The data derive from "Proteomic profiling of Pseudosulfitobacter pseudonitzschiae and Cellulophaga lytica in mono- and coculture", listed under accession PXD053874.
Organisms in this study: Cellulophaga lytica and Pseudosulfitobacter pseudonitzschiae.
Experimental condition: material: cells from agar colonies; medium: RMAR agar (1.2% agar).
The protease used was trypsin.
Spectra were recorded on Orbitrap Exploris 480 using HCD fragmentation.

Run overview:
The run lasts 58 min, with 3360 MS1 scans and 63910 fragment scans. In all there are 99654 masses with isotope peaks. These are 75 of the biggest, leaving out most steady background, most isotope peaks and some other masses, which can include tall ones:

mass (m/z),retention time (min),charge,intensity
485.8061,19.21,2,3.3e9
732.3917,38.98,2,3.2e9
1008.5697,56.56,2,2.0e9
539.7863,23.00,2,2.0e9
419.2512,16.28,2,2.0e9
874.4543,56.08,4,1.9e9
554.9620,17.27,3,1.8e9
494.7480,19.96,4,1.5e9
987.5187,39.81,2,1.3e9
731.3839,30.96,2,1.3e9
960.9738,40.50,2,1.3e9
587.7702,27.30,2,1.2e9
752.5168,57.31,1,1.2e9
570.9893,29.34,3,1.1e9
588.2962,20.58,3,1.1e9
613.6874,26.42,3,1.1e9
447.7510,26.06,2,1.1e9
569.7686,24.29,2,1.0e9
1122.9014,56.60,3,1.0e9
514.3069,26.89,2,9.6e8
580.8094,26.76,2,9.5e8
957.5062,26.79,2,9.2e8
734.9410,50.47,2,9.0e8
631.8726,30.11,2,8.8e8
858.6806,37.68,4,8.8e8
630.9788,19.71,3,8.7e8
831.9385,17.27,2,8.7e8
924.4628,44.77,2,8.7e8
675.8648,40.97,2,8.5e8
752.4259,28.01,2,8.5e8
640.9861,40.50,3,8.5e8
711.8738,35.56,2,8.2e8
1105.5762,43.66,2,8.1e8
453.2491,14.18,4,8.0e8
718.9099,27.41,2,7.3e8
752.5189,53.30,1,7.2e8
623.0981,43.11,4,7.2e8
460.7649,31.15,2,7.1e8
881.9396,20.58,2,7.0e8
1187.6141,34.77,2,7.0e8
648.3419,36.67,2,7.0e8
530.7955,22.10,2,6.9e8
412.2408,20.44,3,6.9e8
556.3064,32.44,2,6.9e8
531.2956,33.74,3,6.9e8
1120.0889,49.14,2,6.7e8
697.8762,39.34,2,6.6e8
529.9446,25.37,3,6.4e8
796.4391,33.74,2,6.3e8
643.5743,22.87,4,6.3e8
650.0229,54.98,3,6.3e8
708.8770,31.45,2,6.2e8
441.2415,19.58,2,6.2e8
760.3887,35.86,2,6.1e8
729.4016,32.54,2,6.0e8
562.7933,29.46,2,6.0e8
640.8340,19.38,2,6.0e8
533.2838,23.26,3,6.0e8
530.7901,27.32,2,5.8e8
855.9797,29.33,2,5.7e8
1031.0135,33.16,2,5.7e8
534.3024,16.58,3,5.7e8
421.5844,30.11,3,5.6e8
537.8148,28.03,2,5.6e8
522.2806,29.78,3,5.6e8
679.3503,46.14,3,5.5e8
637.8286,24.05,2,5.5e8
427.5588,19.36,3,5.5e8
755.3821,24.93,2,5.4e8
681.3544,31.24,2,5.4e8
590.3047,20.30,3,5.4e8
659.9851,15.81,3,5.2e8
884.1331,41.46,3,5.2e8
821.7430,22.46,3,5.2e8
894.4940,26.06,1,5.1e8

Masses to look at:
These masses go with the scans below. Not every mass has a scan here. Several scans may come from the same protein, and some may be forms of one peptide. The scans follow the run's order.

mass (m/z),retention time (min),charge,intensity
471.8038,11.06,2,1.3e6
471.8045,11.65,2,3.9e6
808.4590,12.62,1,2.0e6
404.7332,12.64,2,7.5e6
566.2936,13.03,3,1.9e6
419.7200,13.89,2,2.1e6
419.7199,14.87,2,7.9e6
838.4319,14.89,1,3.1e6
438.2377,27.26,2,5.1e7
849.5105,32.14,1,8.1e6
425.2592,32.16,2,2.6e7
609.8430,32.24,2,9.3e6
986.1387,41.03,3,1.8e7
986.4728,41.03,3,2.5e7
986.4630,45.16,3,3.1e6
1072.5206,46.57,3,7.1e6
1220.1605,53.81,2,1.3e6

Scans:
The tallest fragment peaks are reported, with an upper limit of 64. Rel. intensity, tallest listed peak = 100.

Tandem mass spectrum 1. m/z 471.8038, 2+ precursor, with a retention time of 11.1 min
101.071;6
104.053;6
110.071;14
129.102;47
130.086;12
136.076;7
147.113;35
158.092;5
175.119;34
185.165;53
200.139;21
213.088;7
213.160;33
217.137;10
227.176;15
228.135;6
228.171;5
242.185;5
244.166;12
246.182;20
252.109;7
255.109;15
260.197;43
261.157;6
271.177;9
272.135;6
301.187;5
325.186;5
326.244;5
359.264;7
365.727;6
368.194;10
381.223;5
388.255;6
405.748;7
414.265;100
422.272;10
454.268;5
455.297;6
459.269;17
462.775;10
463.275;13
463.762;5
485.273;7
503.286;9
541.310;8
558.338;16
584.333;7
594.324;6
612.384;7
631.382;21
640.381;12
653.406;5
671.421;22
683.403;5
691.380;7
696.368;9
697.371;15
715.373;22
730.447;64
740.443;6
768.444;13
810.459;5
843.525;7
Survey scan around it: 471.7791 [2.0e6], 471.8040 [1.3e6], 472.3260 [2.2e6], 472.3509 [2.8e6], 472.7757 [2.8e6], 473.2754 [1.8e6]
Interpretation: VIVKDGAIK 99%
Matched peaks:
147.11 → y1
260.20 → y2
388.26 → y4
503.29 → y5
631.38 → y6
730.45 → y7
365.73 → y7^2
843.53 → y8
422.27 → y8^2
213.16 → b2
683.40 → b7
129.10 → y1-H2O
130.09 → y1-NH3
242.19 → y2-H2O
485.27 → y5-H2O
185.17 → a2
Likely also present: DRLVGVQR (2+), giving y1 175.12, b2 272.14, y4 459.27, b5 541.31, y5 558.34, b6 640.38, y6 671.42

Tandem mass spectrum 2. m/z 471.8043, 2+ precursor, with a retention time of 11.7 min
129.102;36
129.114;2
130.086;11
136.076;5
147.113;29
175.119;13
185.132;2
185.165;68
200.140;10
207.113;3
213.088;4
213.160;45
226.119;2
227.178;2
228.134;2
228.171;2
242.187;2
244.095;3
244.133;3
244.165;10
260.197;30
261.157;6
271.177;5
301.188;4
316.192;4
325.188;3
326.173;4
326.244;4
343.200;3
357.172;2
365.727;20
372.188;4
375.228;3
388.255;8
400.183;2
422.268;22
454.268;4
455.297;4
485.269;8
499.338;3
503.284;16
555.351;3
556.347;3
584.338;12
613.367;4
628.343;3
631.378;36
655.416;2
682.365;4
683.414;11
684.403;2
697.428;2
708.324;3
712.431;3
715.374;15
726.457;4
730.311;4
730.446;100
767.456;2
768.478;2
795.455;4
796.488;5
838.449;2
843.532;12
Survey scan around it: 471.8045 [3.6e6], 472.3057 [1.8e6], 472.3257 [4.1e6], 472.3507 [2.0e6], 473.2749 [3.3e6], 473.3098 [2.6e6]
The same precursor as scan 1. Recurring here: scan 1's y2, y4, y5, y6, y7, y7^2, y8 and y8^2.
Interpretation: VIVKDGAIK 99%
Matched peaks:
147.11 → y1
260.20 → y2
388.26 → y4
503.28 → y5
631.38 → y6
316.19 → y6^2
730.45 → y7
365.73 → y7^2
843.53 → y8
422.27 → y8^2
213.16 → b2
555.35 → b5
683.41 → b7
796.49 → b8
129.10 → y1-H2O
130.09 → y1-NH3
242.19 → y2-H2O
485.27 → y5-H2O
613.37 → y6-H2O
712.43 → y7-H2O
185.17 → a2
655.42 → a7
228.17 → int VK
244.10 → int DGA
343.20 → int VKD
372.19 → int KDGA

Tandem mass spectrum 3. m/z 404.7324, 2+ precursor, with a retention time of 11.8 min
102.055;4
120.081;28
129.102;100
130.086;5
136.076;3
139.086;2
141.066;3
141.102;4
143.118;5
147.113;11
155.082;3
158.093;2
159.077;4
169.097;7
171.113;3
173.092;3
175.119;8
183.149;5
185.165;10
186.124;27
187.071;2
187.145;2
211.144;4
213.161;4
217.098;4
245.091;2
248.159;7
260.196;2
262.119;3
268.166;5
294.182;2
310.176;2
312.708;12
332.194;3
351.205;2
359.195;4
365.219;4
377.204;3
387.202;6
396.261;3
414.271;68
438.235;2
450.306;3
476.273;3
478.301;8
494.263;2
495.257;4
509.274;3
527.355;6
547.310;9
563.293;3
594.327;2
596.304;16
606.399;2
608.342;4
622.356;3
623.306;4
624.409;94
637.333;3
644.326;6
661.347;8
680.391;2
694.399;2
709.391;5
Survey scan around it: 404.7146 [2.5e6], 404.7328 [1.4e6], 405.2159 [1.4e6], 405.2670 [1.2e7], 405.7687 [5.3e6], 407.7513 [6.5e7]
Interpretation: VLSAQYK 90%
Matched peaks:
147.11 → y1
310.18 → y2
438.24 → y3
509.27 → y4
596.30 → y5
709.39 → y6
213.16 → b2
129.10 → y1-H2O
130.09 → y1-NH3
185.17 → a2
136.08 → imm. Y
Likely also present: GKPLPGIK (2+), giving b2 186.12, y2 260.20, b4 396.26, y4 414.27, y5 527.36, y6 624.41

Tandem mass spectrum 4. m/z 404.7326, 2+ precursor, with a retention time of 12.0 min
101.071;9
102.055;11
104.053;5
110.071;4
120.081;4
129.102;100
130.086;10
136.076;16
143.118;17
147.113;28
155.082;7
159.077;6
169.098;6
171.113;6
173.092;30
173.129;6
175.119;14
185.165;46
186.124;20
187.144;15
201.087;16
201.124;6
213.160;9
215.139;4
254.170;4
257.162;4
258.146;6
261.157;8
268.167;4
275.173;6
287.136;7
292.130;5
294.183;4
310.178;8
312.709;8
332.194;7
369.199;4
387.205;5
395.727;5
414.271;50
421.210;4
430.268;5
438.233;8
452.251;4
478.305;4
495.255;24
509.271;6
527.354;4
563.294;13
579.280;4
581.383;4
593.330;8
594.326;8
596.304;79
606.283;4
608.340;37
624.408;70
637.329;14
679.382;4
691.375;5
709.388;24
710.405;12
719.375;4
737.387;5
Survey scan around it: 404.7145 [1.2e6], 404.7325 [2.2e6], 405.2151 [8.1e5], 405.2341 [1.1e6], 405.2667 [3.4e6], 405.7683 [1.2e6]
The same precursor as scan 3 and at about the same time. The peaks in common include that scan's b2, y1, y2, y3, y4, y5 and y6.
Interpretation: VLSAQYK 99%
Matched peaks:
147.11 → y1
310.18 → y2
438.23 → y3
509.27 → y4
596.30 → y5
709.39 → y6
213.16 → b2
129.10 → y1-H2O
130.09 → y1-NH3
421.21 → y3-NH3
579.28 → y5-NH3
691.38 → y6-H2O
185.17 → a2
395.73 → parent-H2O^2
287.14 → int SAQ
101.07 → imm. Q
136.08 → imm. Y

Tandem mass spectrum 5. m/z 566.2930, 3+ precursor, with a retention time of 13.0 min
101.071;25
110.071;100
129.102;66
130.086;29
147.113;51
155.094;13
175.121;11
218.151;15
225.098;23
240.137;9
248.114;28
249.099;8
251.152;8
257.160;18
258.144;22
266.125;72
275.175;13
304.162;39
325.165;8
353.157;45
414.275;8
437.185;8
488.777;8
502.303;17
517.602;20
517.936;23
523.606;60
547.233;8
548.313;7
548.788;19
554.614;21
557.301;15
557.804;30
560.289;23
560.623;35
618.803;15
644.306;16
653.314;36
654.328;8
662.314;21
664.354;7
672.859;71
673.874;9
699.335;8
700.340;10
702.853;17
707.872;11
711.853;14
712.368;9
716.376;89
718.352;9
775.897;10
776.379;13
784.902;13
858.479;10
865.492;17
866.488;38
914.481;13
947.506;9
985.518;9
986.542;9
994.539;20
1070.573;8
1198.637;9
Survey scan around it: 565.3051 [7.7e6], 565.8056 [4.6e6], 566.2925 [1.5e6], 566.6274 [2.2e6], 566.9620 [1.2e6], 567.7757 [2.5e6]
Interpretation: GAHSPDERVSISSVQK 99%
Matched peaks:
147.11 → y1
275.18 → y2
502.30 → y9^2
672.86 → y12^2
716.38 → y13^2
784.90 → y14^2
523.61 → y14^3
266.13 → b3
353.16 → b4
618.80 → b12^2
662.31 → b13^2
711.85 → b14^2
129.10 → y1-H2O
130.09 → y1-NH3
257.16 → y2-H2O
258.14 → y2-NH3
664.35 → y12-NH3^2
707.87 → y13-NH3^2
248.11 → b3-H2O
547.23 → b6-H2O
653.31 → b13-H2O^2
702.85 → b14-H2O^2
101.07 → a2
560.29 → parent-H2O^3
560.62 → parent-NH3^3
225.10 → int HS
110.07 → imm. H

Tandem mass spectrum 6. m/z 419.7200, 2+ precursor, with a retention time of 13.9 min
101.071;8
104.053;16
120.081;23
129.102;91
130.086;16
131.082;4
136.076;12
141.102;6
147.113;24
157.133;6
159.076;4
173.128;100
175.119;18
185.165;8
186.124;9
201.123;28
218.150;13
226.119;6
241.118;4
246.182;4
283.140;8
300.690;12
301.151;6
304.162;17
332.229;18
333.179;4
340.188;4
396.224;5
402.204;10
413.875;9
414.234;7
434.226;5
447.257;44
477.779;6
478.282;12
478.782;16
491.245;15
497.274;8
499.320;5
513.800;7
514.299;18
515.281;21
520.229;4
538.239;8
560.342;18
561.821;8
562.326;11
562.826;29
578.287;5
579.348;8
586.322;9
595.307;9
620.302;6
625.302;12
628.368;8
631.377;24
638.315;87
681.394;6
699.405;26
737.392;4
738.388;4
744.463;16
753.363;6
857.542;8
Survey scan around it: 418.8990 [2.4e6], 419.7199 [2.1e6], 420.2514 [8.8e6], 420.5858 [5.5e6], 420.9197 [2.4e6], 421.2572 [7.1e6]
Interpretation: TVFGTDAK 99%
Matched peaks:
147.11 → y1
218.15 → y2
333.18 → y3
434.23 → y4
491.25 → y5
638.32 → y6
737.39 → y7
201.12 → b2
129.10 → y1-H2O
130.09 → y1-NH3
620.30 → y6-H2O
173.13 → a2
120.08 → imm. F
Likely also present: TGDKILAIDGKK (3+), giving b2 159.08, y3 332.23, y4 447.26, b5 515.28, y5 560.34, b6 628.37, y6 631.38, b7 699.41, y7 744.46, y8 857.54

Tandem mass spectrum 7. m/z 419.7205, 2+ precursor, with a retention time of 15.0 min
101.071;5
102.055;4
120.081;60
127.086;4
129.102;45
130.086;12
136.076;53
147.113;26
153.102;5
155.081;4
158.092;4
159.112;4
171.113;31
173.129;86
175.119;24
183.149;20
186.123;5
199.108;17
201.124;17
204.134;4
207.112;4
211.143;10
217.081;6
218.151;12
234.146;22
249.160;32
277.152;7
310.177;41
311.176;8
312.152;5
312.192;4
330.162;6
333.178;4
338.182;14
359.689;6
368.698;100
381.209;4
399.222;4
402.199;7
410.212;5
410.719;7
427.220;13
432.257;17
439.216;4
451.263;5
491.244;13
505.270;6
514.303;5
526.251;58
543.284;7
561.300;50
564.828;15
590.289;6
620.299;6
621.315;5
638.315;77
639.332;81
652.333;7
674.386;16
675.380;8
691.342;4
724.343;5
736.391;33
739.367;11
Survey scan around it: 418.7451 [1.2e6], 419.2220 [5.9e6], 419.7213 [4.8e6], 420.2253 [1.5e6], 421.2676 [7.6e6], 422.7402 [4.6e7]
The same precursor as scan 6. Shared peaks include scan 6's b2, y1, y2, y3, y5 and y6.
Interpretation: TVFGTDAK 90%; else TPLSEYK selected as M+1 5%
Different peptides fit this precursor.
Matched peaks under the best match:
147.11 → y1
218.15 → y2
333.18 → y3
491.24 → y5
638.32 → y6
201.12 → b2
129.10 → y1-H2O
130.09 → y1-NH3
620.30 → y6-H2O
173.13 → a2
410.72 → parent-H2O^2
120.08 → imm. F

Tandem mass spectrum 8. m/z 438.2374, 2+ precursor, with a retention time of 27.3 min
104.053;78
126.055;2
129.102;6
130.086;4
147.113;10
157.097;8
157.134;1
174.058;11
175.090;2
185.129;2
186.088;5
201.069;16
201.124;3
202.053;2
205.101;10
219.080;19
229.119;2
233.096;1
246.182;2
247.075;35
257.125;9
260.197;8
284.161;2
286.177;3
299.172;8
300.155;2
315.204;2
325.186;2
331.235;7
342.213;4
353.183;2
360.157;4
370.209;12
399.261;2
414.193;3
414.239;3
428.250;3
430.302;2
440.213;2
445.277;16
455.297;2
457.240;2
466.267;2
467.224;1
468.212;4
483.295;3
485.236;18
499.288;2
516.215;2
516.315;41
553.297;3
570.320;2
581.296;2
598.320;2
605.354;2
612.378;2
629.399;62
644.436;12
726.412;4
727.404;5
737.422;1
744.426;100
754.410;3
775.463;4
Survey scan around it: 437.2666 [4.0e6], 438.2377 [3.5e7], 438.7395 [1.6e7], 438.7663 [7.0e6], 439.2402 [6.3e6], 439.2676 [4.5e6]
Interpretation: MDLANALK 99%
Matched peaks:
147.11 → y1
260.20 → y2
331.24 → y3
445.28 → y4
516.32 → y5
629.40 → y6
315.20 → y6^2
744.43 → y7
247.08 → b2
360.16 → b3
129.10 → y1-H2O
130.09 → y1-NH3
428.25 → y4-NH3
499.29 → y5-NH3
612.38 → y6-NH3
726.41 → y7-H2O
727.40 → y7-NH3
219.08 → a2
157.13 → int LA-CO
185.13 → int LA
186.09 → int AN
201.12 → int DL-CO
229.12 → int DL
257.13 → int ANA
299.17 → int LAN
300.16 → int DLA
370.21 → int LANA
104.05 → imm. M

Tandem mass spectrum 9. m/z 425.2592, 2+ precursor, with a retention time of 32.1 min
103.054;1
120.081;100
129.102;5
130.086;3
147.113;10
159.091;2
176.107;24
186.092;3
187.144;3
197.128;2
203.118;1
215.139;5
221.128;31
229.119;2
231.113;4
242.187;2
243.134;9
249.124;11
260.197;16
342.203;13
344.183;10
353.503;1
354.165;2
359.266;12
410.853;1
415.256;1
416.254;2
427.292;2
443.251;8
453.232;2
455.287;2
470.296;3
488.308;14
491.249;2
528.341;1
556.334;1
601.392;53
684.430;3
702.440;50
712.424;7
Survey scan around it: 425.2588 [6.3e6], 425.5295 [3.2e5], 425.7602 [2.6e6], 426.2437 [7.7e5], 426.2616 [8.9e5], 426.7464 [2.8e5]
Interpretation: FTLEVLK 99%
Matched peaks:
147.11 → y1
260.20 → y2
359.27 → y3
488.31 → y4
601.39 → y5
702.44 → y6
249.12 → b2
491.25 → b4
129.10 → y1-H2O
130.09 → y1-NH3
242.19 → y2-H2O
470.30 → y4-H2O
684.43 → y6-H2O
231.11 → b2-H2O
221.13 → a2
416.25 → parent-H2O^2
187.14 → int TL-CO
197.13 → int TL-H2O
215.14 → int TL
229.12 → int EV
243.13 → int LE
342.20 → int LEV
344.18 → int TLE
443.25 → int TLEV
455.29 → int LEVL
120.08 → imm. F

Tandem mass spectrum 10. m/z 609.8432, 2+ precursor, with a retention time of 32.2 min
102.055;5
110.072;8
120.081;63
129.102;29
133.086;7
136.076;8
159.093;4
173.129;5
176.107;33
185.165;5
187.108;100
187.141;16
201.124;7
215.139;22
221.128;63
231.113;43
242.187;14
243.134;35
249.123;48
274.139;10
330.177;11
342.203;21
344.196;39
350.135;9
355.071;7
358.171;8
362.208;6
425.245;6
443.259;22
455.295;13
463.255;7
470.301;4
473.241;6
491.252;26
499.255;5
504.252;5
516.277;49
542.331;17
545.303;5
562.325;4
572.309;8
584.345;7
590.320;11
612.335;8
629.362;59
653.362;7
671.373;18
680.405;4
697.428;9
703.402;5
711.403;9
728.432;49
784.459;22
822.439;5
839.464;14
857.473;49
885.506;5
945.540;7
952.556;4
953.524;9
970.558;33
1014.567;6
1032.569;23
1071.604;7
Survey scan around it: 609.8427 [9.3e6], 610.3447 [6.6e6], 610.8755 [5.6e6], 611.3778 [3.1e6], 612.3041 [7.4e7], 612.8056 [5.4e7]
Compared with scan 9, the neutral mass is about 369.17 Da heavier. Recurring here: that scan's b2 and b4. Shifted by that mass: that scan's y1 to 516.28 (y5 here), y2 to 629.36 (y6 here), y3 to 728.43 (y7 here), y4 to 857.47 (y8 here), y5 to 970.56 (y9 here).
Interpretation: FTLEVLKNSPA 99%
Matched peaks:
187.11 → y2
274.14 → y3
516.28 → y5
629.36 → y6
728.43 → y7
857.47 → y8
970.56 → y9
1071.60 → y10
249.12 → b2
362.21 → b3
491.25 → b4
590.32 → b5
703.40 → b6
945.54 → b8
1032.57 → b9
499.26 → y5-NH3
612.34 → y6-NH3
711.40 → y7-NH3
839.46 → y8-H2O
953.52 → y9-NH3
231.11 → b2-H2O
344.20 → b3-H2O
473.24 → b4-H2O
572.31 → b5-H2O
1014.57 → b9-H2O
221.13 → a2
463.26 → a4
562.33 → a5
215.14 → int TL
242.19 → int LK
243.13 → int LE
330.18 → int KNS
342.20 → int LEV
443.26 → int LKNS
455.30 → int VLKN
102.06 → imm. E
120.08 → imm. F

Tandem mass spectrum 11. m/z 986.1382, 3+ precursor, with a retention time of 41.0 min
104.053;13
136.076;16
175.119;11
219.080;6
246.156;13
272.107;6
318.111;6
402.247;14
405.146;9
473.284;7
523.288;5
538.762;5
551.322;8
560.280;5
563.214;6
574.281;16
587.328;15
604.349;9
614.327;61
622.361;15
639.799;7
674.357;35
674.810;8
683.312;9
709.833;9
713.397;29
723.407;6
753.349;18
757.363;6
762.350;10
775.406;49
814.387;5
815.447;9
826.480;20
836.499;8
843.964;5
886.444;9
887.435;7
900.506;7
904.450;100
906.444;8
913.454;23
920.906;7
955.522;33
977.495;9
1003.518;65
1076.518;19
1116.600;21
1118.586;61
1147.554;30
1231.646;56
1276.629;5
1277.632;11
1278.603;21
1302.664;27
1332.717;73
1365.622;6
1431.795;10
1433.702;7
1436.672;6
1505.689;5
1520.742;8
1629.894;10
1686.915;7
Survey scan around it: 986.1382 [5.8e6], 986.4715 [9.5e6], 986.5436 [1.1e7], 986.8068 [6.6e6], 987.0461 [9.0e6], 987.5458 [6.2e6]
Interpretation: GIYTAHNGVYAMSASMADLVETSNNIAR 99%
Matched peaks:
175.12 → y1
246.16 → y2
473.28 → y4
587.33 → y5
674.36 → y6
775.41 → y7
904.45 → y8
1003.52 → y9
1116.60 → y10
1302.66 → y12
1433.70 → y13
1520.74 → y14
757.36 → b7
814.39 → b8
913.45 → b9
1076.52 → b10
538.76 → b10^2
1147.55 → b11
574.28 → b11^2
1278.60 → b12
639.80 → b12^2
1365.62 → b13
683.31 → b13^2
1436.67 → b14
762.35 → b15^2
920.91 → b18^2
886.44 → y8-H2O
674.81 → b13-NH3^2
709.83 → b14-H2O^2
1505.69 → b15-H2O
753.35 → b15-H2O^2
219.08 → int MS
318.11 → int MAD
405.15 → int SMAD
104.05 → imm. M
136.08 → imm. Y
Likely also present: ATIGPTVTLYEIVPDAGVR (2+), giving y4 402.25, y6 614.33, y7 713.40, y8 826.48, y9 955.52, y10 1118.59, y12 1332.72, y13 1431.80, y15 1629.89, y16 1686.92

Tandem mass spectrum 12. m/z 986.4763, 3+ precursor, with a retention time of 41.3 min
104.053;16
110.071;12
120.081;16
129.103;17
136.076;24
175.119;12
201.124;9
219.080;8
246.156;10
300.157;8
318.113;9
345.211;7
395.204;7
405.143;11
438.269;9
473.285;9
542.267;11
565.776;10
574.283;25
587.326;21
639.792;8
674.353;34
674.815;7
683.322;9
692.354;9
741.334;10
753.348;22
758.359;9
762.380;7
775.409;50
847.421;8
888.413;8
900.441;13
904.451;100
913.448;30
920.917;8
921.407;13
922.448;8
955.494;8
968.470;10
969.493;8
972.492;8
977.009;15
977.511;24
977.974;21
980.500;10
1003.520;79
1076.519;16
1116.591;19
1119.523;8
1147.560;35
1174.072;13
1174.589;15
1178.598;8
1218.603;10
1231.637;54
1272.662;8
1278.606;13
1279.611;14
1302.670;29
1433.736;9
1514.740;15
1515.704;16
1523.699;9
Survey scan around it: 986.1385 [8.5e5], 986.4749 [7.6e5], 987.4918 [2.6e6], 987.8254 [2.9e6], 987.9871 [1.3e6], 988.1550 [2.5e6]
Interpretation: GIYTAHNGVYAMSASMADLVETSNNIAR selected as M+1 99%
Matched peaks:
175.12 → y1
246.16 → y2
473.29 → y4
587.33 → y5
674.35 → y6
775.41 → y7
904.45 → y8
1003.52 → y9
1116.59 → y10
1231.64 → y11
1302.67 → y12
913.45 → b9
1076.52 → b10
1147.56 → b11
574.28 → b11^2
1278.61 → b12
639.79 → b12^2
683.32 → b13^2
1523.70 → b15
920.92 → b18^2
565.78 → b11-NH3^2
674.82 → b13-NH3^2
753.35 → b15-H2O^2
219.08 → int MS
300.16 → int ADL
318.11 → int MAD
405.14 → int SMAD
104.05 → imm. M
110.07 → imm. H
136.08 → imm. Y
1279.61 → b12 isotope

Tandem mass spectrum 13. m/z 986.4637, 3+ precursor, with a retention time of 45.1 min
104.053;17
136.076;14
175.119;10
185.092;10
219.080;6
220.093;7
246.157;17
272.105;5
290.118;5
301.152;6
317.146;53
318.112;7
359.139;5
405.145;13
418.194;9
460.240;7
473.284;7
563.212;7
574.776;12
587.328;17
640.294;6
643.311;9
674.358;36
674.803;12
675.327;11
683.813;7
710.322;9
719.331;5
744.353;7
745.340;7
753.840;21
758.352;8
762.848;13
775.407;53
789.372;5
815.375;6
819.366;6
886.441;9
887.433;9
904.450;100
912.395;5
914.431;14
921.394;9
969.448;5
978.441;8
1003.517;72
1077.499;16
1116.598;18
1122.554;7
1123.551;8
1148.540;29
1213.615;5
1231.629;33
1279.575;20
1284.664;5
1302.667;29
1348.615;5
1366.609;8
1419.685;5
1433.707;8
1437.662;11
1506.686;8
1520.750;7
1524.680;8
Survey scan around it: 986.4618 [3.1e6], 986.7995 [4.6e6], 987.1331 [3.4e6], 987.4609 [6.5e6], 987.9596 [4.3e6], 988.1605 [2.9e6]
Compared with scan 11, the neutral mass is about 0.98 Da heavier. The peaks in common include scan 11's y6, y7, y8, y9, y10, y12, y13 and y14. Moved by the same mass: that scan's b7 to 758.35, b8 to 815.38, b9 to 914.43, b10 to 1077.50, b11 to 1148.54.
Interpretation: GIYTAHN[+0.9840]GVYAMSASMADLVETSNNIAR 90%
Matched peaks:
175.12 → y1
246.16 → y2
473.28 → y4
587.33 → y5
674.36 → y6
775.41 → y7
904.45 → y8
1003.52 → y9
1116.60 → y10
1231.63 → y11
1302.67 → y12
1433.71 → y13
1520.75 → y14
643.31 → b6
758.35 → b7
815.38 → b8
914.43 → b9
1077.50 → b10
1148.54 → b11
574.78 → b11^2
1279.58 → b12
640.29 → b12^2
1366.61 → b13
683.81 → b13^2
1437.66 → b14
719.33 → b14^2
1524.68 → b15
762.85 → b15^2
921.39 → b18^2
886.44 → y8-H2O
887.43 → y8-NH3
1213.62 → y11-H2O
1284.66 → y12-H2O
1348.62 → b13-H2O
674.80 → b13-H2O^2
710.32 → b14-H2O^2
1506.69 → b15-H2O
753.84 → b15-H2O^2
819.37 → b16-H2O^2
912.40 → b18-H2O^2
219.08 → int MS
272.11 → int AMS-H2O
290.12 → int AMS
318.11 → int MAD
405.15 → int SMAD
104.05 → imm. M
136.08 → imm. Y

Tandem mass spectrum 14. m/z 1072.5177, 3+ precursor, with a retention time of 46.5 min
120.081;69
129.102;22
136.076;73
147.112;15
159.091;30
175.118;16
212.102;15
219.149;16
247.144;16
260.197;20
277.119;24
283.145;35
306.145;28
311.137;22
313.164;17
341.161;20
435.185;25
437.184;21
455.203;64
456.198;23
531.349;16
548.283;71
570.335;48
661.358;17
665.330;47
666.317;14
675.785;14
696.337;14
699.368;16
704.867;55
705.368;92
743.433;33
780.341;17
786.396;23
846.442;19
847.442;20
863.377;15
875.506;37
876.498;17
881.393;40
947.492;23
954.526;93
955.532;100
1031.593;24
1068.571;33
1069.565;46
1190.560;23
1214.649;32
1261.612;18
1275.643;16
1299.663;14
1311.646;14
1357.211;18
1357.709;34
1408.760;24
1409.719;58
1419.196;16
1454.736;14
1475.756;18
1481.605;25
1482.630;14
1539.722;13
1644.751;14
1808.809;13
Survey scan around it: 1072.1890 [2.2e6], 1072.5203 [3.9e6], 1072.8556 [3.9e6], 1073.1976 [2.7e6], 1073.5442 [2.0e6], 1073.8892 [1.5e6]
Interpretation: SAFELADFKVDFSGEYPGWN[+0.9840]PNPDSAILK 45%; else SAFELADFKVDFSGEYPGWNPNPDSAILK selected as M+1 15%
Deamidation and a 13C precursor both add about 1 Da.
Matched peaks under the best match:
147.11 → y1
260.20 → y2
531.35 → y5
743.43 → y7
954.53 → y9
1069.57 → y10
1409.72 → y13
705.37 → y13^2
306.15 → b3
435.19 → b4
881.39 → b8
129.10 → y1-H2O
863.38 → b8-H2O
341.16 → int PGW
120.08 → imm. F
136.08 → imm. Y
159.09 → imm. W
955.53 → y9 isotope

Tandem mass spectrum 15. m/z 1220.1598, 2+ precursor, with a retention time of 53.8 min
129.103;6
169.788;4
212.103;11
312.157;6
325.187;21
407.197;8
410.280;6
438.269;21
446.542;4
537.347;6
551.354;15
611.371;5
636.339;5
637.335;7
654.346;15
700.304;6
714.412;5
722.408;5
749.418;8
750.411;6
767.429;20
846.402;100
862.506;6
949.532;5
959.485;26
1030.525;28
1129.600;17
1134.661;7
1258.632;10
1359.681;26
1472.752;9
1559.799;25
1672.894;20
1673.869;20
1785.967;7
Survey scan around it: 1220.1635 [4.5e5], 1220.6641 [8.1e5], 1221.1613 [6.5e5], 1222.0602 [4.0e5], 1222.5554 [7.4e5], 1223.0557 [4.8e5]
Interpretation: VTEPNLIISLTEVALPENVMEK 99%
Matched peaks:
407.20 → y3
846.40 → y7
959.49 → y8
1030.53 → y9
1129.60 → y10
1258.63 → y11
1359.68 → y12
1559.80 → y14
1672.89 → y15
1785.97 → y16
654.35 → b6
767.43 → b7
129.10 → y1-H2O
312.16 → b3-H2O
636.34 → b6-H2O
749.42 → b7-H2O
862.51 → b8-H2O
949.53 → b9-H2O
212.10 → int PN
325.19 → int PNL
438.27 → int PNLI
551.35 → int PNLII

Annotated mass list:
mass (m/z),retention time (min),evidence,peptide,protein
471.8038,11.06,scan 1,VIVKDGAIK,Cytosol non-specific dipeptidase (F0RH67)
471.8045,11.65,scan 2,VIVKDGAIK,Cytosol non-specific dipeptidase (F0RH67)
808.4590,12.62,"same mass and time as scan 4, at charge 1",VLSAQYK,Cytosol non-specific dipeptidase (F0RH67)
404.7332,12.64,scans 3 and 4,VLSAQYK,Cytosol non-specific dipeptidase (F0RH67)
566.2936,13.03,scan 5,GAHSPDERVSISSVQK,Cytosol non-specific dipeptidase (F0RH67)
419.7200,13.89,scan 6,TVFGTDAK,Cytosol non-specific dipeptidase (F0RH67)
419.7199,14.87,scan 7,TVFGTDAK,Cytosol non-specific dipeptidase (F0RH67)
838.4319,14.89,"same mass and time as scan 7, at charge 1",TVFGTDAK,Cytosol non-specific dipeptidase (F0RH67)
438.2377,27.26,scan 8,MDLANALK,Cytosol non-specific dipeptidase (F0RH67)
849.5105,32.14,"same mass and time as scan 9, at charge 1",FTLEVLK,Cytosol non-specific dipeptidase (F0RH67)
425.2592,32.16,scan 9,FTLEVLK,Cytosol non-specific dipeptidase (F0RH67)
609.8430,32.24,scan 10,FTLEVLKNSPA,Cytosol non-specific dipeptidase (F0RH67)
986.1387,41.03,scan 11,GIYTAHNGVYAMSASMADLVETSNNIAR,Cytosol non-specific dipeptidase (F0RH67)
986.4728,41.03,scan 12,GIYTAHNGVYAMSASMADLVETSNNIAR selected as M+1,Cytosol non-specific dipeptidase (F0RH67)
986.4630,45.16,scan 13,GIYTAHN[+0.9840]GVYAMSASMADLVETSNNIAR,Cytosol non-specific dipeptidase (F0RH67)
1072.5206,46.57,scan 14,SAFELADFKVDFSGEYPGWN[+0.9840]PNPDSAILK (only a guess),"Cytosol non-specific dipeptidase (F0RH67), if the peptide is right"
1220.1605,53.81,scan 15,VTEPNLIISLTEVALPENVMEK,Cytosol non-specific dipeptidase (F0RH67)

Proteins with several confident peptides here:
- Scans 1, 2, 3, 4, 5, 6, 7, 8, 9, 10, 11, 12, 13 and 15: 9 peptides of Cytosol non-specific dipeptidase (Celly_0270, F0RH67). These scans cover residues 292-313, 322-358, 372-379, 409-423, 454-469 and 473-483 of its 483 residues. Scan 14 may belong here too.